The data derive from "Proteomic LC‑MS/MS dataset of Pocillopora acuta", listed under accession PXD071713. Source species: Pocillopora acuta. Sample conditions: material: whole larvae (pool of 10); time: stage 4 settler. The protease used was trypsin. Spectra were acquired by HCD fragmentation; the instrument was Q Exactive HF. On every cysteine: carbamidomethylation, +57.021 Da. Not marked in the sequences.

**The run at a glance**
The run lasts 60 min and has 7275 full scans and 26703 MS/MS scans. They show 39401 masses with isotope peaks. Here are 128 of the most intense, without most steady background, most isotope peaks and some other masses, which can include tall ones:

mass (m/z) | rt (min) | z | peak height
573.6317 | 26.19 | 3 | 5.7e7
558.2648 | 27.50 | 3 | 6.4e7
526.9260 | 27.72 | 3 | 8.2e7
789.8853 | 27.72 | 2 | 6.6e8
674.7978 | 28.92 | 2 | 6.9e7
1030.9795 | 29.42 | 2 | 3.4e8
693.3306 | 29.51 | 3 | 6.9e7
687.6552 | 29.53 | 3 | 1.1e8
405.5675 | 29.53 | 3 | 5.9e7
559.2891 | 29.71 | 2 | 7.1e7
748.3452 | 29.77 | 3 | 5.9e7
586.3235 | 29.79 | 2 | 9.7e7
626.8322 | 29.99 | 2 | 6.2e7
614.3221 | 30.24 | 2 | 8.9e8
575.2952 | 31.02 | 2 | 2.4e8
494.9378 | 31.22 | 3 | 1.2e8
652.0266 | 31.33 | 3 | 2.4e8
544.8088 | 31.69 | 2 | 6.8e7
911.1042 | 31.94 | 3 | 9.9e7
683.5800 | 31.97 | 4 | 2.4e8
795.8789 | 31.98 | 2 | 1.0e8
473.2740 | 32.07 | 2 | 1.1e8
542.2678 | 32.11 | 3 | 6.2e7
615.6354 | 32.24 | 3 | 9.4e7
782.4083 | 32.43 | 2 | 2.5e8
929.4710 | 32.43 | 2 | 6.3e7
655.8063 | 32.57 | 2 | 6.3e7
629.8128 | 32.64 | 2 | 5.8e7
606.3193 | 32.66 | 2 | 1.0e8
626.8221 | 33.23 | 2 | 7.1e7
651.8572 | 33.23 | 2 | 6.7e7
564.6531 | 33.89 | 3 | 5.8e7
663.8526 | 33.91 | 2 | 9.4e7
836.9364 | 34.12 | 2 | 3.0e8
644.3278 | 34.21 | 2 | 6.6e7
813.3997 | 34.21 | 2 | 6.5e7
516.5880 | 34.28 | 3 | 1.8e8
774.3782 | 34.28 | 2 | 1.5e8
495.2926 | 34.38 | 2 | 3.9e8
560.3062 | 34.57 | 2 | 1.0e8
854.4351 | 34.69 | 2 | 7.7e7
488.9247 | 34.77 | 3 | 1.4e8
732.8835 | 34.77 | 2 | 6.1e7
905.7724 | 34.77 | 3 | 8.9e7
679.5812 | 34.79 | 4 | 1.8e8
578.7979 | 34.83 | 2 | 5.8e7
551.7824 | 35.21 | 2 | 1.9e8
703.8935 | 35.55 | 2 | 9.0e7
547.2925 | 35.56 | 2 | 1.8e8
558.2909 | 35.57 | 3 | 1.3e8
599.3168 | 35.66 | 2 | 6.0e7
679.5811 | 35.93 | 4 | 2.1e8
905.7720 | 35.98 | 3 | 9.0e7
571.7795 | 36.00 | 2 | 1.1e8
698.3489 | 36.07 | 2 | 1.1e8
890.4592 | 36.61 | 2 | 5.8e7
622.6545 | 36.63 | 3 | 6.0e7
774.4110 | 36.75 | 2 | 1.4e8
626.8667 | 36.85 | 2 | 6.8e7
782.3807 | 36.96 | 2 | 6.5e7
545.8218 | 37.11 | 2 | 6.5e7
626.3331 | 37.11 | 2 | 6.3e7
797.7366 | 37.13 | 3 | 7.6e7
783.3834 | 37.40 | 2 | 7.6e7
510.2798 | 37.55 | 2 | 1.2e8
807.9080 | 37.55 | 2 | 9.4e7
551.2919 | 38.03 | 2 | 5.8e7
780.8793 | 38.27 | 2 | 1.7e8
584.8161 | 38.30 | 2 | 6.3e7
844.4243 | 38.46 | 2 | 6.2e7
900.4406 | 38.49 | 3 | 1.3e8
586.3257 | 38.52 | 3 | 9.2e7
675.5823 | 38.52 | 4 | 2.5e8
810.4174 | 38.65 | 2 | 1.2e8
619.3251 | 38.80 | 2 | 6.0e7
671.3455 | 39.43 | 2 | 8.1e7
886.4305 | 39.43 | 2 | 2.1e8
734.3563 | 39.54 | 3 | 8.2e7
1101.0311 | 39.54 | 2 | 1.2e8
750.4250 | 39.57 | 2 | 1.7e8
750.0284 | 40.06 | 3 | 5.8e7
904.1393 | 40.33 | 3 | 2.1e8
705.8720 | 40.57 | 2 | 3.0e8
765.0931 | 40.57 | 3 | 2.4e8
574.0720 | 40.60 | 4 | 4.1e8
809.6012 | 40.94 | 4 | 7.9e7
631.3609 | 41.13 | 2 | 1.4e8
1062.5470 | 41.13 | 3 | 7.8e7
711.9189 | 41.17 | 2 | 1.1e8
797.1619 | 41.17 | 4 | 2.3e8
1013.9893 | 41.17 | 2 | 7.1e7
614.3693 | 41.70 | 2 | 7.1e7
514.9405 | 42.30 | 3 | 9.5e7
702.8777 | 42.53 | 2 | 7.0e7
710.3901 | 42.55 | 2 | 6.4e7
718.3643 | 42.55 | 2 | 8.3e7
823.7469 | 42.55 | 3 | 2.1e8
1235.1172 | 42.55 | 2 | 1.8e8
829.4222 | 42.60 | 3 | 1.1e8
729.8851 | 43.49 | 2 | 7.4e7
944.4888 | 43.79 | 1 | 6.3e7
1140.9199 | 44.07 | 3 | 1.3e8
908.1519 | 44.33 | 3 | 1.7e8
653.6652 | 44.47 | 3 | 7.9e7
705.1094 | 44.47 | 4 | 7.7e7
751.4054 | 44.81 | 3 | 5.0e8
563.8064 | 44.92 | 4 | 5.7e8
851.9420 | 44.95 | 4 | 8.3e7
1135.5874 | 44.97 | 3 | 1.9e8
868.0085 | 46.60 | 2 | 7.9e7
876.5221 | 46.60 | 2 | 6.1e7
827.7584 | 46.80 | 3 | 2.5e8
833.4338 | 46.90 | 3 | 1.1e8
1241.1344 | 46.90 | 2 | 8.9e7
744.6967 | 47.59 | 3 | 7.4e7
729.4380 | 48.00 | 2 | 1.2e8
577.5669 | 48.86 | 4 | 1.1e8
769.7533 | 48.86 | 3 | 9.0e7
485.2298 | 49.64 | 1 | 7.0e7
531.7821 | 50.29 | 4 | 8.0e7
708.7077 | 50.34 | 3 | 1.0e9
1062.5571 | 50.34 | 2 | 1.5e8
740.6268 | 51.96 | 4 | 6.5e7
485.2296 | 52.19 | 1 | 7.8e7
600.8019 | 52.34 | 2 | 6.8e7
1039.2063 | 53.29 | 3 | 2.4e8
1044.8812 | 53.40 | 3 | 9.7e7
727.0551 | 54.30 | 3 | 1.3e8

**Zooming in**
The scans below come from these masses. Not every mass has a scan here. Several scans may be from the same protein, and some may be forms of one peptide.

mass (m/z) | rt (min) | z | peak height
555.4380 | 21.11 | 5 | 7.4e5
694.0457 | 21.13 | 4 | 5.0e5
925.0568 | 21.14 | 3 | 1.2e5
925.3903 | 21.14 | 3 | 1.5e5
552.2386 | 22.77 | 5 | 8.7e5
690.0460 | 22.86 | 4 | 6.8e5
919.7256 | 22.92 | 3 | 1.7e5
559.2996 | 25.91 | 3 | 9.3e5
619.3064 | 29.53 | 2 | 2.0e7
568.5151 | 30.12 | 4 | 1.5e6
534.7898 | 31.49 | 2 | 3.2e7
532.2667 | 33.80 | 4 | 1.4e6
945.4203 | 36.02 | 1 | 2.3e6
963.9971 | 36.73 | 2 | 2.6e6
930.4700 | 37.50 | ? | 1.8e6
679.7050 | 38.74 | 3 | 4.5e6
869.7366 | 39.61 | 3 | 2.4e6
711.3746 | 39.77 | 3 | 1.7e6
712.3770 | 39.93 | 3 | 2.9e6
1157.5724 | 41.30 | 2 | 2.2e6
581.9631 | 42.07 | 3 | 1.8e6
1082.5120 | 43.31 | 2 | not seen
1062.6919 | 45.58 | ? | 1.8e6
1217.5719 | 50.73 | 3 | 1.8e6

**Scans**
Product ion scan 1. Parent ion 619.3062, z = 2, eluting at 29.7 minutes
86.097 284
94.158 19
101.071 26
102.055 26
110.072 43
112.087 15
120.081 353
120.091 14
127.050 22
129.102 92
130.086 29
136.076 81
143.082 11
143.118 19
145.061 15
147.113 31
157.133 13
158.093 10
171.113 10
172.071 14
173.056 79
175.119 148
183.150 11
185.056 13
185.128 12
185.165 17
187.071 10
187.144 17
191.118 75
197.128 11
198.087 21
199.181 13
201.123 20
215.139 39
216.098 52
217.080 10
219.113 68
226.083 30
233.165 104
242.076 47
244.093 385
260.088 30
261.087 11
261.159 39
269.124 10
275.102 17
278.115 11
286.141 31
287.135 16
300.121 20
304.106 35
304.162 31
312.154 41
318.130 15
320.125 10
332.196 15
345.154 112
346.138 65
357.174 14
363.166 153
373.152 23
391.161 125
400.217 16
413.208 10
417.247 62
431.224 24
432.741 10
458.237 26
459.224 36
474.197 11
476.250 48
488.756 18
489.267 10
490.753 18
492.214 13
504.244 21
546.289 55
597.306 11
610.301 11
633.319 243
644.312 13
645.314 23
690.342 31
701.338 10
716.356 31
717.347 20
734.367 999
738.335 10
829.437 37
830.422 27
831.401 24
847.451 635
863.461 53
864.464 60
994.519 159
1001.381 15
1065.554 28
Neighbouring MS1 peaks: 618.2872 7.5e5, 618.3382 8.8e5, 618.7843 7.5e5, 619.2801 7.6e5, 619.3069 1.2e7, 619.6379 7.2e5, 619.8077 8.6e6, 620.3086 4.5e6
Proposed peptide: GDAFITSEIER, 99%
Protein: protein disulfide-isomerase (pdam_00007731, A0A3M6V013, Pocillopora damicornis)
Marked peaks: {"734.367": "y6", "847.451": "y7", "244.093": "b3", "120.081": "immonium F", "86.097": "immonium L/I", "633.319": "y5", "994.519": "y8", "363.166": "a4", "175.119": "y1", "391.161": "b4", "233.165": "int(FI-CO)", "173.056": "b2", "191.118": "int(AF-CO)", "219.113": "int(AF)", "417.247": "y3", "546.289": "y4", "216.098": "a3", "476.250": "a5", "261.159": "int(FI)", "215.139": "int(IT)", "829.437": "y7-H2O", "716.356": "y6-H2O", "304.162": "y2", "226.083": "b3-H2O", "1065.554": "y9", "830.422": "y7-NH3", "102.055": "immonium E", "373.152": "b4-H2O", "504.244": "b5", "300.121": "int(TSE-H2O)", "717.347": "y6-NH3", "488.756": "y8-H2O 2+", "187.144": "int(IT-CO)", "400.217": "y3-NH3", "287.135": "y2-NH3", "112.087": "immonium R-NH3", "318.130": "int(TSE)", "332.196": "int(AFI)", "145.061": "a2", "610.301": "precursor-H2O 2+", "197.128": "int(IT-H2O)", "187.071": "int(DA)", "217.080": "int(SE)", "158.093": "y1-NH3"}

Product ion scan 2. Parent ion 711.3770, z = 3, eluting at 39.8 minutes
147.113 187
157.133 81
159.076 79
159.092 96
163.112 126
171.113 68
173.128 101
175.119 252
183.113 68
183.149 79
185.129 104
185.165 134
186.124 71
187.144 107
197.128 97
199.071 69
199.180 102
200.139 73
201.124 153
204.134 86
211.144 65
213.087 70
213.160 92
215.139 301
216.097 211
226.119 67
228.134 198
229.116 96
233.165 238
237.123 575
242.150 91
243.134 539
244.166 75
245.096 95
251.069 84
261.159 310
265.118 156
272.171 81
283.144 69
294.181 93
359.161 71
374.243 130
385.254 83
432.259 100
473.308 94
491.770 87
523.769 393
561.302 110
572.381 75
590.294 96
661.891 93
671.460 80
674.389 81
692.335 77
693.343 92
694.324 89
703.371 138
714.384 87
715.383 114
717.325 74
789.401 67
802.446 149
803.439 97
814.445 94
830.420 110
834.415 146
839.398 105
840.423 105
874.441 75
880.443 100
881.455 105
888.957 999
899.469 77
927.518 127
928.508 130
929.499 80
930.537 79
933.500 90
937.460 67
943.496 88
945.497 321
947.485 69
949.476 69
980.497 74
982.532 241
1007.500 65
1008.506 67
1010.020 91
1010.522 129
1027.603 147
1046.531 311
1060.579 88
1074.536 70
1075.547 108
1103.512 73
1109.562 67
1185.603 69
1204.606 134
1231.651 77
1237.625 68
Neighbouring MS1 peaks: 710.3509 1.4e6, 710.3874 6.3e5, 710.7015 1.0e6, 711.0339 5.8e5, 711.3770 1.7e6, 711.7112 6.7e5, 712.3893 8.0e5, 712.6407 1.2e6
Proposed peptide: IEIPANRYDLLCLEGISR, 99%
Protein: Phenylalanine--tRNA ligase beta subunit (PMEA_00016772, A0AAU9VWM2, Pocillopora meandrina)
Marked peaks: {"888.957": "y15 2+", "243.134": "b2", "945.497": "y16 2+", "215.139": "a2", "175.119": "y1", "834.415": "y7", "1010.522": "y17 2+ iso1", "561.302": "y5", "840.423": "y14 2+", "880.443": "y15-NH3 2+", "432.259": "y4", "1010.020": "y17 2+", "1060.579": "y9", "674.389": "y6", "929.499": "y8-H2O", "947.485": "y8"}

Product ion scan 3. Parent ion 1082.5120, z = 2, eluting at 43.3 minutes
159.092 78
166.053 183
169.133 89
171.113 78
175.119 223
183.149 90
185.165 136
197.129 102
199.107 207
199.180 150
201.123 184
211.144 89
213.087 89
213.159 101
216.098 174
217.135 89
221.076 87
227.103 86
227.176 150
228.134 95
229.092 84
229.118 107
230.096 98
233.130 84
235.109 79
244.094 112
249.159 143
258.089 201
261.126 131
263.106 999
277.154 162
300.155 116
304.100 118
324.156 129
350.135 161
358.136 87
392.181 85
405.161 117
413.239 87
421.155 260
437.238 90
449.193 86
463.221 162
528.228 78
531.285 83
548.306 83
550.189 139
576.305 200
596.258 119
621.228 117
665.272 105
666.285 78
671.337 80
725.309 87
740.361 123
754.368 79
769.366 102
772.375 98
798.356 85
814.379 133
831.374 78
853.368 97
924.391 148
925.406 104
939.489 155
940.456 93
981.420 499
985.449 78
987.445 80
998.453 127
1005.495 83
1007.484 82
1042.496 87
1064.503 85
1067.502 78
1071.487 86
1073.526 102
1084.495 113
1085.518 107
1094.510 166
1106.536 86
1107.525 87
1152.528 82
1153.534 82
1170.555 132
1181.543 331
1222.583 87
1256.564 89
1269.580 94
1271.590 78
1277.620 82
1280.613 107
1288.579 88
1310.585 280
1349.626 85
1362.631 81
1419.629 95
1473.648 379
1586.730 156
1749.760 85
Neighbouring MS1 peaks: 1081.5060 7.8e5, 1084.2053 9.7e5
Proposed peptide: ILADYLYESIGAQEFCNR as its M+2 isotope, 99%
Protein: a variant or close relative of Uncharacterized protein (PMEA_00012008, A0AAU9WU19, Pocillopora meandrina)
Marked peaks: {"981.420": "y8", "1473.648": "y12", "1181.543": "y10", "1310.585": "y11", "175.119": "y1", "576.305": "b5", "1094.510": "y9", "463.221": "int(LADY)", "350.135": "int(ADY)", "1586.730": "y13", "227.176": "b2", "199.180": "a2", "924.391": "y7", "596.258": "y4", "300.155": "int(LAD)", "853.368": "y6", "413.239": "b4", "725.309": "y5", "449.193": "y3", "392.181": "int(DYL)", "548.306": "a5"}

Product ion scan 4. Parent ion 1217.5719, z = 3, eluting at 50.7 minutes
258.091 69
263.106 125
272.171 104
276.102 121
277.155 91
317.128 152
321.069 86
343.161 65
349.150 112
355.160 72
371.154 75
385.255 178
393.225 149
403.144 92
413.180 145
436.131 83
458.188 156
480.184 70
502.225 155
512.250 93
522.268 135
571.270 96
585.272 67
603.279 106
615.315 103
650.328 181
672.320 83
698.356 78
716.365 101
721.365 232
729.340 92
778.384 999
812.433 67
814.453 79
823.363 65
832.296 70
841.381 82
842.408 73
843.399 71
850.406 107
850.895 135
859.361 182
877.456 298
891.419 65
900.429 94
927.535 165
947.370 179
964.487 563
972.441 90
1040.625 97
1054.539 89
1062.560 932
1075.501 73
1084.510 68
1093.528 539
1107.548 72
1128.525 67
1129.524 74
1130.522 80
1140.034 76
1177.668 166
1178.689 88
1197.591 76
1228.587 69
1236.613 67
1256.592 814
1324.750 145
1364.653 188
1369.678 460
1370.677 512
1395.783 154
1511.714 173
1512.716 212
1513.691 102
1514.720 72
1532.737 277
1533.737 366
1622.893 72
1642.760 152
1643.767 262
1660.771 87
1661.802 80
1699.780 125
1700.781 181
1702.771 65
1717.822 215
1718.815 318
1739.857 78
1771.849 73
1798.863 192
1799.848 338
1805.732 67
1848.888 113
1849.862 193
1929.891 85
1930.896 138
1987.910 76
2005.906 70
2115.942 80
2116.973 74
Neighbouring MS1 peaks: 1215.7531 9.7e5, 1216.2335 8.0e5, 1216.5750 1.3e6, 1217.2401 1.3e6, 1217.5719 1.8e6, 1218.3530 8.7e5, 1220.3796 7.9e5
Proposed peptide: DVEDLTGLQHQDFM[+15.9949]GVMGQYLYESVGAQEFAR as its M+1 isotope, 80%
Protein: a variant or close relative of Uncharacterized protein (PMEA_00012008, A0AAU9WU19, Pocillopora meandrina), if the peptide is right
Marked peaks: {"778.384": "y7", "1256.592": "y11", "964.487": "y9", "1093.528": "y10", "1370.677": "y12 iso1", "1369.678": "y12", "1533.737": "y13 iso1", "1718.815": "y15 iso1", "877.456": "y8", "1532.737": "y13", "1643.767": "y14-NH3", "721.365": "y6", "1717.822": "y15", "1700.781": "y15-NH3", "650.328": "y5", "317.128": "int(MGQ)", "393.225": "y3", "1930.896": "y17-NH3", "850.895": "y15-NH3 2+", "522.268": "y4", "349.150": "int(GQY)", "850.406": "y15-H2O 2+", "277.155": "int(YL)", "1987.910": "y18-NH3", "1514.720": "y13-H2O", "823.363": "b14 2+"}

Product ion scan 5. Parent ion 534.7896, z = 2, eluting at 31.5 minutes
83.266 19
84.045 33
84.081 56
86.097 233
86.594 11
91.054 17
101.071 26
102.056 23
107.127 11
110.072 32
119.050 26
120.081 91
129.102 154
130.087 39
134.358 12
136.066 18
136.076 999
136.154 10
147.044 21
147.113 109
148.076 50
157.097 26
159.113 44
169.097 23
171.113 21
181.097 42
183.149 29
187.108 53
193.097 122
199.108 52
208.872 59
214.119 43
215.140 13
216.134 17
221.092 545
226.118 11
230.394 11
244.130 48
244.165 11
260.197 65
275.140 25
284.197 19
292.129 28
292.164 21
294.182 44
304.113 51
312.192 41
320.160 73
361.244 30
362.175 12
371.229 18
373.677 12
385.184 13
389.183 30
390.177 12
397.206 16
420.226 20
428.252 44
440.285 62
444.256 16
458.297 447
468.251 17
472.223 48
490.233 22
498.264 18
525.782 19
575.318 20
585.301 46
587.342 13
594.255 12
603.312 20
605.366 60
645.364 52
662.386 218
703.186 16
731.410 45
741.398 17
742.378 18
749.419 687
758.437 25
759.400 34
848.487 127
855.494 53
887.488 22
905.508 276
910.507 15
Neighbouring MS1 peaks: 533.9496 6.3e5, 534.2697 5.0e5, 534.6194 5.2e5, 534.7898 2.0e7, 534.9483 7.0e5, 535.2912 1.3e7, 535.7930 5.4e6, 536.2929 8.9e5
Proposed peptide: YGVSGFPTIK, 99%
Protein: protein disulfide-isomerase (pdam_00007731, A0A3M6V013, Pocillopora damicornis)
Marked peaks: {"136.076": "immonium Y", "749.419": "y7", "221.092": "b2", "458.297": "y4", "905.508": "y9", "86.097": "immonium L/I", "662.386": "y6", "129.102": "y1-H2O", "848.487": "y8", "193.097": "a2", "147.113": "y1", "120.081": "immonium F", "320.160": "b3", "260.197": "y2", "440.285": "y4-H2O", "605.366": "y5", "84.081": "immonium K-NH3", "187.108": "int(VS)", "645.364": "y6-NH3", "199.108": "int(PT)", "244.130": "int(GVS)", "731.410": "y7-H2O", "294.182": "y5-H2O 2+", "159.113": "int(VS-CO)", "181.097": "int(PT-H2O)", "312.192": "int(PTI)", "130.087": "y1-NH3", "361.244": "y3", "389.183": "b4-H2O", "292.129": "int(SGF)", "157.097": "int(GV)", "169.097": "int(VS-H2O)", "292.164": "a3", "171.113": "int(PT-CO)", "525.782": "precursor-H2O 2+", "444.256": "y9-H2O 2+", "215.140": "int(TI)", "226.118": "int(GVS-H2O)"}

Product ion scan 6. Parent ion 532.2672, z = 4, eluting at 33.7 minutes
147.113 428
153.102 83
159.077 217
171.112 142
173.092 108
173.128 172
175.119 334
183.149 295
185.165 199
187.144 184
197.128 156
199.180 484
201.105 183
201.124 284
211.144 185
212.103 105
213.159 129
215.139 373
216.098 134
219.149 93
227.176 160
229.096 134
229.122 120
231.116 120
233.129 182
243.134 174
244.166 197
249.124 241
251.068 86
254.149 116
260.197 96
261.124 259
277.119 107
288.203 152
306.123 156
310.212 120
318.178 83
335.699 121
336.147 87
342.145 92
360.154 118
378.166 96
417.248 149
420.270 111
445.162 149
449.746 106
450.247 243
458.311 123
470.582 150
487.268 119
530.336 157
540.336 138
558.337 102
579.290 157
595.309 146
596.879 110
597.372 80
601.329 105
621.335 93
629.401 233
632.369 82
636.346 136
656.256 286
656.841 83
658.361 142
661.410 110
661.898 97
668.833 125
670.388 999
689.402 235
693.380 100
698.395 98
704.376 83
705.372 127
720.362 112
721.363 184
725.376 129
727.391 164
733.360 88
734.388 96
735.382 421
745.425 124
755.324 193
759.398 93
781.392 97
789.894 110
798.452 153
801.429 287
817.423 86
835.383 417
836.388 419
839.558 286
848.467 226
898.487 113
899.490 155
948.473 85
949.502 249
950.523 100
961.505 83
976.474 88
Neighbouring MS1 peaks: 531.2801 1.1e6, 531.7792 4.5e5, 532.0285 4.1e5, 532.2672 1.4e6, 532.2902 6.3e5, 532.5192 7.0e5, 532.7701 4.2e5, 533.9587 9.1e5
Proposed peptide: EFTAVELM[+15.9949]DLYKGESHLK, 90%
Protein: Phenylalanine--tRNA ligase beta subunit (PMEA_00016772, A0AAU9VWM2, Pocillopora meandrina)
Marked peaks: {"147.113": "y1", "249.124": "a2", "798.452": "y7", "595.309": "y10 2+", "725.376": "y12 2+", "668.833": "y11 2+", "360.154": "b3-H2O", "789.894": "y13 2+", "277.119": "b2", "693.380": "y12-CH4SO 2+", "781.392": "y13-NH3 2+", "260.197": "y2", "378.166": "b3", "961.505": "y8"}

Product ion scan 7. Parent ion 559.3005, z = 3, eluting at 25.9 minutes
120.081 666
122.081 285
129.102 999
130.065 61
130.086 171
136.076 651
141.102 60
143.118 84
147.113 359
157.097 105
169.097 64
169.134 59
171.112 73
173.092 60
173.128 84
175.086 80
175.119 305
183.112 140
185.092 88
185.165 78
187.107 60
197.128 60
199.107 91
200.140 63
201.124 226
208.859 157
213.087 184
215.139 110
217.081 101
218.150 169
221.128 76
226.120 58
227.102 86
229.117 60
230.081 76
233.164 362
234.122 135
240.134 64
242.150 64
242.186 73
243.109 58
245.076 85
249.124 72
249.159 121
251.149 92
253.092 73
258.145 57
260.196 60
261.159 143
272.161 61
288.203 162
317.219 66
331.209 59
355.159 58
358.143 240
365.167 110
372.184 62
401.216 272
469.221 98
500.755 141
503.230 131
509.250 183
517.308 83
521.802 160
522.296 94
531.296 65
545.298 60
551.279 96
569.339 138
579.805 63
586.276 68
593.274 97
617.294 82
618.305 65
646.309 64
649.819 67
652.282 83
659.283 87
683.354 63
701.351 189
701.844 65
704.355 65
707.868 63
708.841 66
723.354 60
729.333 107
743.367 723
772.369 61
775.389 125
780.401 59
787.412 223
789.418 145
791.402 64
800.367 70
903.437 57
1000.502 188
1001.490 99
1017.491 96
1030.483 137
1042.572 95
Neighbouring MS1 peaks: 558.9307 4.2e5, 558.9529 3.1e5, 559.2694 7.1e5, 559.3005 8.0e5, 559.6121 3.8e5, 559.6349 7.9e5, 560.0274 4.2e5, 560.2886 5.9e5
Proposed peptide: VGLTFKNEPNCVVAK, 98%
Protein: protein disulfide-isomerase (pdam_00007731, A0A3M6V013, Pocillopora damicornis)
Marked peaks: {"129.102": "a2", "120.081": "immonium F", "147.113": "y1", "201.124": "y2-NH3", "787.412": "y7", "130.086": "y1-NH3", "218.150": "y2", "157.097": "b2", "242.186": "a3", "317.219": "y3", "200.140": "y2-H2O", "579.805": "y10 2+", "272.161": "int(GLT)", "780.401": "y14-NH3 2+"}

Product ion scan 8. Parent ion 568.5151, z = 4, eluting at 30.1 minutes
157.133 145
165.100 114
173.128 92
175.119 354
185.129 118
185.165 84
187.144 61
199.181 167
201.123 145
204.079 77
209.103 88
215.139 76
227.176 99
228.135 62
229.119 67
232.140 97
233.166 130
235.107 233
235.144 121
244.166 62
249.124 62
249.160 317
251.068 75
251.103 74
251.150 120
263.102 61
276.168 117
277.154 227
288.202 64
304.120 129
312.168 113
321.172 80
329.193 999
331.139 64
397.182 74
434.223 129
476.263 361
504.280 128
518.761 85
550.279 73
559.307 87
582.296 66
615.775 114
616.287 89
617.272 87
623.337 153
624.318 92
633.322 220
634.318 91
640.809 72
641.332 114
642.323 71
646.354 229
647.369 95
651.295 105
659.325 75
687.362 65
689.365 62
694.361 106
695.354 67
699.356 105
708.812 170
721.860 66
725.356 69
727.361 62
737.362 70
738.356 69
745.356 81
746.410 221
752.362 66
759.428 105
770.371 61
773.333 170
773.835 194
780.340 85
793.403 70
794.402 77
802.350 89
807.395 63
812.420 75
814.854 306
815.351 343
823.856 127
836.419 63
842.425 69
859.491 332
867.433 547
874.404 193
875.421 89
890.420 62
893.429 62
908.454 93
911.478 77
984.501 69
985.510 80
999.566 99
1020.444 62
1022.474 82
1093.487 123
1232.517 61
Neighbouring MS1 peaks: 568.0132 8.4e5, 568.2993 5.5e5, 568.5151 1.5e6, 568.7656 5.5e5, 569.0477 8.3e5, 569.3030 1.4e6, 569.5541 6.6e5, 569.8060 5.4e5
Proposed peptide: TSAHGYYLEAHADETFFPGR as its M+2 isotope, 99%
Protein: Phenylalanine--tRNA ligase beta subunit (PMEA_00016772, A0AAU9VWM2, Pocillopora meandrina)
Marked peaks: {"329.193": "y3", "476.263": "y4", "175.119": "y1", "815.351": "b15-H2O 2+ iso1", "814.854": "b15-H2O 2+", "773.835": "b14 2+ iso1", "708.812": "b13 2+", "773.333": "b14 2+", "623.337": "y5", "823.856": "b15 2+", "1093.487": "b10", "615.775": "b11 2+", "165.100": "y3 2+", "312.168": "y5 2+", "651.295": "b12 2+", "232.140": "y2", "617.272": "b6", "780.340": "b7", "1022.474": "b9", "745.356": "y13 2+", "397.182": "b4", "893.429": "b8"}

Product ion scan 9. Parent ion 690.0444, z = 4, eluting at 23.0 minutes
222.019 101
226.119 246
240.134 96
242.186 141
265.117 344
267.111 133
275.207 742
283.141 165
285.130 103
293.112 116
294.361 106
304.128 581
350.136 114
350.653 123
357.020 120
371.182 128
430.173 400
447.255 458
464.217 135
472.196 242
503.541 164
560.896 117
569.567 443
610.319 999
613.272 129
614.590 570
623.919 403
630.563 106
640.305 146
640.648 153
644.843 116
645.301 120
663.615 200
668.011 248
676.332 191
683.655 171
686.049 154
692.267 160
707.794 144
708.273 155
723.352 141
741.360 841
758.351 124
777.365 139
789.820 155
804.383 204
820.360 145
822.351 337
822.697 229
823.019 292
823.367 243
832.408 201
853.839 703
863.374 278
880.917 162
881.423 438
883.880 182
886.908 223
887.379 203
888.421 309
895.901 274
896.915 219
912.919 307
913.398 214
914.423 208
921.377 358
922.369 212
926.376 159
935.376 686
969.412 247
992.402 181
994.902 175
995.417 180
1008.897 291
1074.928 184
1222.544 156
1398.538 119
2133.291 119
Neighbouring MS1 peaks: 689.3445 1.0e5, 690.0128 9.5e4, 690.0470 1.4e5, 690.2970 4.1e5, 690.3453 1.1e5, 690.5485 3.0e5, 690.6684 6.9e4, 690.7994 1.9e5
Proposed peptide: YEHFDKGDYQDHGNYFMYGDKK, 99%
Protein: a variant or close relative of Uncharacterized protein (PMEA_00012008, A0AAU9WU19, Pocillopora meandrina)
Marked peaks: {"610.319": "y5", "741.360": "y6", "275.207": "y2", "853.839": "b14 2+", "935.376": "b15 2+", "447.255": "y4", "569.567": "b14 3+", "623.919": "b15 3+", "430.173": "b3", "265.117": "a2", "822.351": "y20 3+", "888.421": "y7", "1008.897": "b16 2+", "969.412": "y16 2+", "992.402": "b8", "692.267": "b5", "926.376": "b15-H2O 2+", "1222.544": "y10", "820.360": "b6", "723.352": "y6-H2O", "371.182": "y6 2+", "1398.538": "b11", "293.112": "b2"}

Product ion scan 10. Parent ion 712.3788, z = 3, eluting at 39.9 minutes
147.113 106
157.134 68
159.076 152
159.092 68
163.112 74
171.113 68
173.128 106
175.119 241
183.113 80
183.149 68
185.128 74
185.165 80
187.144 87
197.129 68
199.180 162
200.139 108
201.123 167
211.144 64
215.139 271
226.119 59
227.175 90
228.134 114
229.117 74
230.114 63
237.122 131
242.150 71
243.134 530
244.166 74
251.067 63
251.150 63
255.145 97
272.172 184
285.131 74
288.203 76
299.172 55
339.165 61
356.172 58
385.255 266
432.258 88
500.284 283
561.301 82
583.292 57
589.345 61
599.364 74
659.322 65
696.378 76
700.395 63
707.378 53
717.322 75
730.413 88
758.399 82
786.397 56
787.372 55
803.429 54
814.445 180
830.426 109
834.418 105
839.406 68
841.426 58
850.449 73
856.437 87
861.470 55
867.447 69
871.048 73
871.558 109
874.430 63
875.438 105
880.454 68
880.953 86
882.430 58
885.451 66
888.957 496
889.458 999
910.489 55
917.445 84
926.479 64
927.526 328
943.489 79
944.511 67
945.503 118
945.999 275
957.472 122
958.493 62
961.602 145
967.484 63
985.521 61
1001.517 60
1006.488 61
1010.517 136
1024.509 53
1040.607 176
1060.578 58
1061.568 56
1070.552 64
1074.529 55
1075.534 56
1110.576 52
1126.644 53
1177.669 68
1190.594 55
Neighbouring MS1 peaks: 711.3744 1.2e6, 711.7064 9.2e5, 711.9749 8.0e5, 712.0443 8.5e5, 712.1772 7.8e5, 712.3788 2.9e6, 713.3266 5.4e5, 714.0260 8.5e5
Proposed peptide: IEIPANRYDLLCLEGISR as its M+3 isotope, 60%; else IEIPAN[+0.9840]RYDLLCLEGISR as its M+2 isotope, 25%
Protein: Phenylalanine--tRNA ligase beta subunit (PMEA_00016772, A0AAU9VWM2, Pocillopora meandrina)
Marked peaks for the first candidate: {"889.458": "y15 2+ iso1", "243.134": "b2", "888.957": "y15 2+", "945.999": "y16 2+ iso1", "215.139": "a2", "175.119": "y1", "945.503": "y16 2+", "834.418": "y7", "432.258": "y4", "880.953": "y15-NH3 2+ iso1", "561.301": "y5", "880.454": "y15-NH3 2+", "1001.517": "y17-NH3 2+", "1060.578": "y9"}

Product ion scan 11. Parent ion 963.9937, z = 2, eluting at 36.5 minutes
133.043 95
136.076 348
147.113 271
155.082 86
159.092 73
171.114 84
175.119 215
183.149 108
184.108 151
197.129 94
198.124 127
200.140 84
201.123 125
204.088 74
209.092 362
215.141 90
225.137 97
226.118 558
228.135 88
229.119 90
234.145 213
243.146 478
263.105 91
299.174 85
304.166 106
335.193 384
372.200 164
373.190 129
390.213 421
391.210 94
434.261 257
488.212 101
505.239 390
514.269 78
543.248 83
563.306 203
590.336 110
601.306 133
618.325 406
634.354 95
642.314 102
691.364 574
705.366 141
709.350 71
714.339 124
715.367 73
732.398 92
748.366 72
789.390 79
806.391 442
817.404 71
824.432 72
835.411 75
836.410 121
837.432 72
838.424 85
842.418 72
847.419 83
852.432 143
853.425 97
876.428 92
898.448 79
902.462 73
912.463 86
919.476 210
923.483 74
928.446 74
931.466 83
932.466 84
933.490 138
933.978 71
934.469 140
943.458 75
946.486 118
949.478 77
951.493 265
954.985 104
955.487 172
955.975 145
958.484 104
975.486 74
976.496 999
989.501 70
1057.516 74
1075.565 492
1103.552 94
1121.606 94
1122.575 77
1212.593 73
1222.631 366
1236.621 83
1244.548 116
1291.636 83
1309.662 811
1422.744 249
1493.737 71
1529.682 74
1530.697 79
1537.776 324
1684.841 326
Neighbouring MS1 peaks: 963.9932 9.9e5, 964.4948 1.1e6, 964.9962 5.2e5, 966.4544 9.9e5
Proposed peptide: NKFDISFVGIDGAEVTSK, 99%
Protein: a variant or close relative of Uncharacterized protein (PMEA_00012008, A0AAU9WU19, Pocillopora meandrina)
Marked peaks: {"976.496": "y10", "1309.662": "y13", "691.364": "y7", "226.118": "b2-NH3", "1075.565": "y11", "243.146": "b2", "806.391": "y8", "390.213": "b3", "618.325": "b5", "505.239": "b4", "335.193": "y3", "1222.631": "y12", "1684.841": "y16", "1537.776": "y15", "147.113": "y1", "951.493": "b8", "434.261": "y4", "1422.744": "y14", "234.145": "y2", "919.476": "y9", "563.306": "y5", "955.487": "precursor-NH3 2+", "372.200": "b3-H2O", "852.432": "b7", "705.366": "b6", "934.469": "b8-NH3", "933.490": "b8-H2O", "601.306": "b5-NH3", "373.190": "b3-NH3", "201.123": "int(IS)", "304.166": "int(FVG)", "954.985": "precursor-H2O 2+", "958.484": "y10-H2O", "488.212": "b4-NH3", "225.137": "b2-H2O", "1121.606": "b10", "263.105": "int(FD)", "229.119": "int(DI)", "838.424": "b16-H2O 2+", "171.114": "int(GI)", "847.419": "b16 2+", "1236.621": "b11", "824.432": "a7", "1493.737": "b14"}

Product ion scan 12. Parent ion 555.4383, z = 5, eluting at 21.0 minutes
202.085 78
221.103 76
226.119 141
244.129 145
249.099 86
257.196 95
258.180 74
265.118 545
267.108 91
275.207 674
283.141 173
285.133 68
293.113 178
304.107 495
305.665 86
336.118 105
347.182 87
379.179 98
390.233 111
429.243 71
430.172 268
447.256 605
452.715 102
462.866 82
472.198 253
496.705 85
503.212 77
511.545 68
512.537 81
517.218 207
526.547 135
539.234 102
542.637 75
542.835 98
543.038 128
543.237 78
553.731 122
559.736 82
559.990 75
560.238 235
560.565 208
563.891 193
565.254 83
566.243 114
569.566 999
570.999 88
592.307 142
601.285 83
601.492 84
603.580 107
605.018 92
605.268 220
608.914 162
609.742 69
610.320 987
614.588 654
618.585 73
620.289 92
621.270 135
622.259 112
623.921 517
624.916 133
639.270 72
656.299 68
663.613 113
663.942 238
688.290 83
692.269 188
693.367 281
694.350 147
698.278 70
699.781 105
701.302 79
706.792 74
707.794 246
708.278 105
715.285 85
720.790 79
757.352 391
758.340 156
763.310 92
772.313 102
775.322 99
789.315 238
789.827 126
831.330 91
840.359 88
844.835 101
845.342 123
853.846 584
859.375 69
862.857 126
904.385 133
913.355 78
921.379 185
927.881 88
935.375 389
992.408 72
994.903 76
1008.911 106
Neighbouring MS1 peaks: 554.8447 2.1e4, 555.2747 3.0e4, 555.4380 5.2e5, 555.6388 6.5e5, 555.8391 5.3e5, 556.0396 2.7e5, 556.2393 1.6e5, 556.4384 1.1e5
Against scan 9, this peptide measures about 16.01 Da heavier. Shared peaks include that scan's b14 2+, b14 3+, b15 2+, b15 3+, b16 2+, y2, y4 and y5. Moved by the same mass, divided by the ion's charge: scan 9's y6 to 757.352, y6 2+ to 379.179.
Proposed peptide: YEHFDKGDYQDHGNYFM[+15.9949]YGDKK, 99%
Protein: a variant or close relative of Uncharacterized protein (PMEA_00012008, A0AAU9WU19, Pocillopora meandrina)
Marked peaks: {"569.566": "b14 3+", "610.320": "y5", "275.207": "y2", "447.256": "y4", "853.846": "b14 2+", "265.118": "a2", "623.921": "b15 3+", "757.352": "y6", "935.375": "b15 2+", "430.172": "b3", "692.269": "b5", "293.113": "b2", "244.129": "int(DK)", "592.307": "y5-H2O", "543.038": "precursor-CH4SO 5+ iso2", "845.342": "b14-NH3 2+", "390.233": "y3", "1008.911": "b16 2+", "336.118": "int(GDY)", "699.781": "b11 2+", "452.715": "y7 2+", "844.835": "b14-H2O 2+", "379.179": "y6 2+", "542.835": "precursor-CH4SO 5+ iso1", "257.196": "y2-H2O", "267.108": "int(EH)", "347.182": "y6-CH4SO 2+", "249.099": "int(EH-H2O)", "305.665": "y5 2+", "496.705": "b8 2+", "512.537": "b12 3+", "543.237": "precursor-CH4SO 5+ iso3", "542.637": "precursor-CH4SO 5+", "258.180": "y2-NH3", "992.408": "b8", "429.243": "y4-H2O", "859.375": "b7-H2O", "285.133": "int(HF)"}

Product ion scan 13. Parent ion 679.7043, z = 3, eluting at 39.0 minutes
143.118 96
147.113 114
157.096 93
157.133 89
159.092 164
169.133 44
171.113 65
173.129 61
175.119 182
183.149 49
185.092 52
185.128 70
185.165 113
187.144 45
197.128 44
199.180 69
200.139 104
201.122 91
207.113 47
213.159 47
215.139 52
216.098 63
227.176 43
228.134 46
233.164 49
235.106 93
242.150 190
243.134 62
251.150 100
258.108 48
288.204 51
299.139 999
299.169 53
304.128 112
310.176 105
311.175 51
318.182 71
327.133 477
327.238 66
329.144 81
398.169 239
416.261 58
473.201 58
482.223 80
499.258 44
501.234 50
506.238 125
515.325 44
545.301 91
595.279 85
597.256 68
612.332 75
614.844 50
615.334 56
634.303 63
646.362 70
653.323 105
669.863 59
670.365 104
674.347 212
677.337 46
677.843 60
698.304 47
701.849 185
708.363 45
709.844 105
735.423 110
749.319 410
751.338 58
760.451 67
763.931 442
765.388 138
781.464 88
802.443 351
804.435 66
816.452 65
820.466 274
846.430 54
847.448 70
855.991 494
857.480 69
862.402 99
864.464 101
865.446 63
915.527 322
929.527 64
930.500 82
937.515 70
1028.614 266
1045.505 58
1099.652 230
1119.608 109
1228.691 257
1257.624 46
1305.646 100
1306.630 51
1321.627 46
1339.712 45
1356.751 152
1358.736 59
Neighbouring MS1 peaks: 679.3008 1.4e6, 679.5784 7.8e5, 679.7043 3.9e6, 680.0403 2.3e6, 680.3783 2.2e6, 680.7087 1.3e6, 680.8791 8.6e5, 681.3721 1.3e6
Proposed peptide: YYALGLQEALLKEEQLR, 99%
Protein: a variant or close relative of Uncharacterized protein (PMEA_00012008, A0AAU9WU19, Pocillopora meandrina)
Marked peaks: {"299.139": "a2", "855.991": "y15 2+", "327.133": "b2", "763.931": "y13 2+", "802.443": "y6", "915.527": "y7", "820.466": "y14 2+", "1028.614": "y8", "1228.691": "y10", "398.169": "b3", "1099.652": "y9", "674.347": "y5", "242.150": "int(LQ)", "175.119": "y1", "1356.751": "y11", "735.423": "y12 2+", "670.365": "y11-NH3 2+", "143.118": "int(LG-CO)", "235.106": "int(YA)", "545.301": "y4", "157.133": "int(AL-CO)", "329.144": "int(QEA)", "185.128": "int(AL)", "937.515": "y16 2+", "199.180": "int(LL-CO)", "171.113": "int(LG)", "669.863": "y11-H2O 2+", "416.261": "y3", "299.169": "int(GLQ)", "288.204": "y2", "614.844": "y10 2+", "258.108": "int(QE)", "207.113": "int(YA-CO)", "1339.712": "y11-NH3", "227.176": "int(LL)"}
Another precursor seems to contribute: LHENTIGVM[+15.9949]TNSPPYDFHMLNLR [z=4] - b2 251.150, b6 708.363, b7 765.388, b8 864.464, y7 930.500, y10 1305.646

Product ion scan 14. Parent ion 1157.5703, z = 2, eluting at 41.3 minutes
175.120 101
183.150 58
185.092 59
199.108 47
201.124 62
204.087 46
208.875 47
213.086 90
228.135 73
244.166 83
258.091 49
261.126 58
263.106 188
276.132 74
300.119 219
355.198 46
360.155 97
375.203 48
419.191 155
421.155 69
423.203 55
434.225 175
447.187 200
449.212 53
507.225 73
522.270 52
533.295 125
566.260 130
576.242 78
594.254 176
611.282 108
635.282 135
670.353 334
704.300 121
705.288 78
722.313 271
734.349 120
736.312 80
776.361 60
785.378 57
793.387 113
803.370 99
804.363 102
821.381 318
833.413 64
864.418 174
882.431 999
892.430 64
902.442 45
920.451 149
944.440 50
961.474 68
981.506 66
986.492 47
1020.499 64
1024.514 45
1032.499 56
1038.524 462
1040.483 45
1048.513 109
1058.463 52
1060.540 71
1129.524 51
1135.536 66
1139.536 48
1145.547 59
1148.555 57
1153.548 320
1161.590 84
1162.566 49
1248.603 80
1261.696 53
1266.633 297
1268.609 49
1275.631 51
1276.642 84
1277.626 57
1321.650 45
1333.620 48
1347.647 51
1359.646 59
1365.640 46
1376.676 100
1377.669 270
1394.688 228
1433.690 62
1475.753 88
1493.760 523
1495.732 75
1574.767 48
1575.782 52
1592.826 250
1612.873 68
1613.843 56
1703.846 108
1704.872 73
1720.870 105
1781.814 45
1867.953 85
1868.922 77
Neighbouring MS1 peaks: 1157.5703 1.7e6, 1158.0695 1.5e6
Proposed peptide: SPDFFQVVQLDGVPDHVGTEK, 99%
Protein: a variant or close relative of Uncharacterized protein (PMEA_00012008, A0AAU9WU19, Pocillopora meandrina)
Marked peaks: {"882.431": "y8", "1493.760": "y14", "1038.524": "y10", "670.353": "y6", "1153.548": "y11", "821.381": "b7", "1266.633": "y12", "722.313": "b6", "1377.669": "y13-NH3", "1592.826": "y15", "1394.688": "y13", "300.119": "b3", "447.187": "b4", "594.254": "b5", "434.225": "y4", "864.418": "y8-H2O", "419.191": "a4", "920.451": "b8", "635.282": "int(PDFFQ)", "566.260": "a5", "533.295": "y5", "704.300": "b6-H2O", "734.349": "int(PDFFQV)", "793.387": "a7", "1048.513": "b9", "1703.846": "y16-NH3", "804.363": "b7-NH3", "1376.676": "y13-H2O", "803.370": "b7-H2O", "360.155": "int(PDF)", "213.086": "int(PD)", "1475.753": "y14-H2O", "1867.953": "y17", "1161.590": "b10", "576.242": "b5-H2O", "705.288": "b6-NH3", "276.132": "int(FQ)", "228.135": "int(QV)", "507.225": "int(PDFF)", "981.506": "y9", "1135.536": "y11-H2O", "185.092": "b2", "1148.555": "precursor-H2O 2+", "785.378": "y7", "423.203": "int(FFQ)", "449.212": "int(VPDH)", "522.270": "int(FFQV)", "375.203": "int(FQV)", "902.442": "b8-H2O"}

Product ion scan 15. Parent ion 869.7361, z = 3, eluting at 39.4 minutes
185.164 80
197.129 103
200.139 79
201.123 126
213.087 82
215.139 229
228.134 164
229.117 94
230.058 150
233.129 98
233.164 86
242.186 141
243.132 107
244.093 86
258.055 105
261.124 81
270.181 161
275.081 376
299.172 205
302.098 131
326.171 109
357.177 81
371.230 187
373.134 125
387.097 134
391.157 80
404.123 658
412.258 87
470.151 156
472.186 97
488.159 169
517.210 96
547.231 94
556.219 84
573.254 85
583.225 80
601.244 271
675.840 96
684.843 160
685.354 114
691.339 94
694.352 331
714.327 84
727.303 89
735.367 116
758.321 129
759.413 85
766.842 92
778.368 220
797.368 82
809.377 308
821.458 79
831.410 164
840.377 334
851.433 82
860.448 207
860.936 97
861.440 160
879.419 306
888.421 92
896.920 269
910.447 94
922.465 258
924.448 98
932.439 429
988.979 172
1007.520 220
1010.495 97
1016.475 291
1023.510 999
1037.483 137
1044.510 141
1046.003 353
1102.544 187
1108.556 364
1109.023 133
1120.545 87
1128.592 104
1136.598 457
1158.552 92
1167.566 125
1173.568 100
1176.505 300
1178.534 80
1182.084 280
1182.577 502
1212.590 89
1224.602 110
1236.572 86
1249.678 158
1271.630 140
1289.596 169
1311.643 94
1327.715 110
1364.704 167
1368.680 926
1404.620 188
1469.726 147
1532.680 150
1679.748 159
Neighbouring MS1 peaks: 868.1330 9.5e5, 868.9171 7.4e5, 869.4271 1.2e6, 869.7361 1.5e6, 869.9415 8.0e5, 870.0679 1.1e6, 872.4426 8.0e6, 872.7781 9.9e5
Proposed peptide: CNEINLALFQDLCHTSSEQTAR, 99%
Protein: a variant or close relative of Uncharacterized protein (PMEA_00012008, A0AAU9WU19, Pocillopora meandrina)
Marked peaks: {"404.123": "b3", "932.439": "y16 2+", "275.081": "b2", "1046.003": "y18 2+", "840.377": "y14 2+", "879.419": "y8", "1176.505": "y10", "1016.475": "y9", "896.920": "y15 2+", "778.368": "y7", "299.172": "int(NLA)", "1404.620": "y12", "1102.544": "y19 2+", "988.979": "y17 2+", "1289.596": "y11", "1679.748": "y14", "1532.680": "y13", "1037.483": "y18-NH3 2+", "387.097": "b3-NH3", "735.367": "y19 3+", "258.055": "b2-NH3", "517.210": "b4", "910.447": "b8-H2O", "691.339": "y6", "766.842": "y13 2+", "1158.552": "y20-NH3 2+", "727.303": "b6-NH3", "412.258": "int(INLA)", "797.368": "b7-H2O", "357.177": "int(NEI)"}

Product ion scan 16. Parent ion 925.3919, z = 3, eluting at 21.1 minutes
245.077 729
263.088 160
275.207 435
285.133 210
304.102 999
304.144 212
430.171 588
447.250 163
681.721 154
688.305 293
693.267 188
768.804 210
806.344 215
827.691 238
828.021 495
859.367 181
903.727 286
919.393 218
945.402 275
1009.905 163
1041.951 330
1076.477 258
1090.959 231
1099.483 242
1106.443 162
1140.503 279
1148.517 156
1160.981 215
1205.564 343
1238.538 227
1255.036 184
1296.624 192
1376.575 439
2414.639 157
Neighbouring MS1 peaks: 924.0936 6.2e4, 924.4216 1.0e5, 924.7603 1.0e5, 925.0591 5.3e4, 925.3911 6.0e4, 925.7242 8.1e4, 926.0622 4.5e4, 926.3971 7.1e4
Proposed peptide: YEHFDKGDYQDHGNYFM[+15.9949]YGDKK as its M+1 isotope, 45%; else YEHFDKGDYQ[+0.9840]DHGNYFM[+15.9949]YGDKK, 15%
Protein: a variant or close relative of Uncharacterized protein (PMEA_00012008, A0AAU9WU19, Pocillopora meandrina), if the peptide is right
Marked peaks for the first candidate: {"430.171": "b3", "828.021": "y20 3+ iso1", "275.207": "y2", "688.305": "y11 2+", "903.727": "precursor-CH4SO 3+", "827.691": "y20 3+", "1238.538": "y10", "919.393": "precursor-NH3 3+", "859.367": "b7-H2O", "447.250": "y4"}

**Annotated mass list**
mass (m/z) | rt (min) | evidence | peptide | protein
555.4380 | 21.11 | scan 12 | YEHFDKGDYQDHGNYFM[+15.9949]YGDKK | a variant or close relative of Uncharacterized protein (A0AAU9WU19)
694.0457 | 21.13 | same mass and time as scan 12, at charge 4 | YEHFDKGDYQDHGNYFM[+15.9949]YGDKK | a variant or close relative of Uncharacterized protein (A0AAU9WU19)
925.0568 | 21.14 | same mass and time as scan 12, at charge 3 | YEHFDKGDYQDHGNYFM[+15.9949]YGDKK | a variant or close relative of Uncharacterized protein (A0AAU9WU19)
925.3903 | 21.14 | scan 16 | YEHFDKGDYQDHGNYFM[+15.9949]YGDKK as its M+1 isotope (only a guess) | a variant or close relative of Uncharacterized protein (A0AAU9WU19), if the peptide is right
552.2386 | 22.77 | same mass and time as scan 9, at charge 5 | YEHFDKGDYQDHGNYFMYGDKK | a variant or close relative of Uncharacterized protein (A0AAU9WU19)
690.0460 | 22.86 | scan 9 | YEHFDKGDYQDHGNYFMYGDKK | a variant or close relative of Uncharacterized protein (A0AAU9WU19)
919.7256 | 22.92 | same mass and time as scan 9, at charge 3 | YEHFDKGDYQDHGNYFMYGDKK | a variant or close relative of Uncharacterized protein (A0AAU9WU19)
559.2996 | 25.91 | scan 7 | VGLTFKNEPNCVVAK | protein disulfide-isomerase (A0A3M6V013)
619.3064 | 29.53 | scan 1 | GDAFITSEIER | protein disulfide-isomerase (A0A3M6V013)
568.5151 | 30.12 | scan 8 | TSAHGYYLEAHADETFFPGR as its M+2 isotope | Phenylalanine--tRNA ligase beta subunit (A0AAU9VWM2)
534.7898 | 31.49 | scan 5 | YGVSGFPTIK | protein disulfide-isomerase (A0A3M6V013)
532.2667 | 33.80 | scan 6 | EFTAVELM[+15.9949]DLYKGESHLK | Phenylalanine--tRNA ligase beta subunit (A0AAU9VWM2)
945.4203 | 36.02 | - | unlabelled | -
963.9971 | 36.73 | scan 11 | NKFDISFVGIDGAEVTSK | a variant or close relative of Uncharacterized protein (A0AAU9WU19)
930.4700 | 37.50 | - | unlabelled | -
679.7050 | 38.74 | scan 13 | YYALGLQEALLKEEQLR | a variant or close relative of Uncharacterized protein (A0AAU9WU19)
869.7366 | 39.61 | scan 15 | CNEINLALFQDLCHTSSEQTAR | a variant or close relative of Uncharacterized protein (A0AAU9WU19)
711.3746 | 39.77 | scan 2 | IEIPANRYDLLCLEGISR | Phenylalanine--tRNA ligase beta subunit (A0AAU9VWM2)
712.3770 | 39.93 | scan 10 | IEIPANRYDLLCLEGISR as its M+3 isotope (uncertain) | Phenylalanine--tRNA ligase beta subunit (A0AAU9VWM2)
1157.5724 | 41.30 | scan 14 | SPDFFQVVQLDGVPDHVGTEK | a variant or close relative of Uncharacterized protein (A0AAU9WU19)
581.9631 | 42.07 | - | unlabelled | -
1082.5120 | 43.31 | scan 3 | ILADYLYESIGAQEFCNR as its M+2 isotope | a variant or close relative of Uncharacterized protein (A0AAU9WU19)
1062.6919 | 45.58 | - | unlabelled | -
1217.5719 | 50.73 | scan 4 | DVEDLTGLQHQDFM[+15.9949]GVMGQYLYESVGAQEFAR as its M+1 isotope (uncertain) | a variant or close relative of Uncharacterized protein (A0AAU9WU19), if the peptide is right

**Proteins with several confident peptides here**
- Scans 1, 5 and 7: 3 peptides of protein disulfide-isomerase (pdam_00007731, A0A3M6V013, Pocillopora damicornis). These scans cover residues 180-194, 207-216 and 285-295 of its 331 residues.
- Scans 2, 6, 8 and 10: 3 peptides of Phenylalanine--tRNA ligase beta subunit (PMEA_00016772, A0AAU9VWM2, Pocillopora meandrina). These scans cover residues 50-67, 176-193 and 516-535 of its 577 residues.
- Scans 3, 9, 11, 12, 13, 14 and 15: 6 peptides of Uncharacterized protein (PMEA_00012008, A0AAU9WU19, Pocillopora meandrina) or of its close relatives. Scans 4 and 16 may belong here too.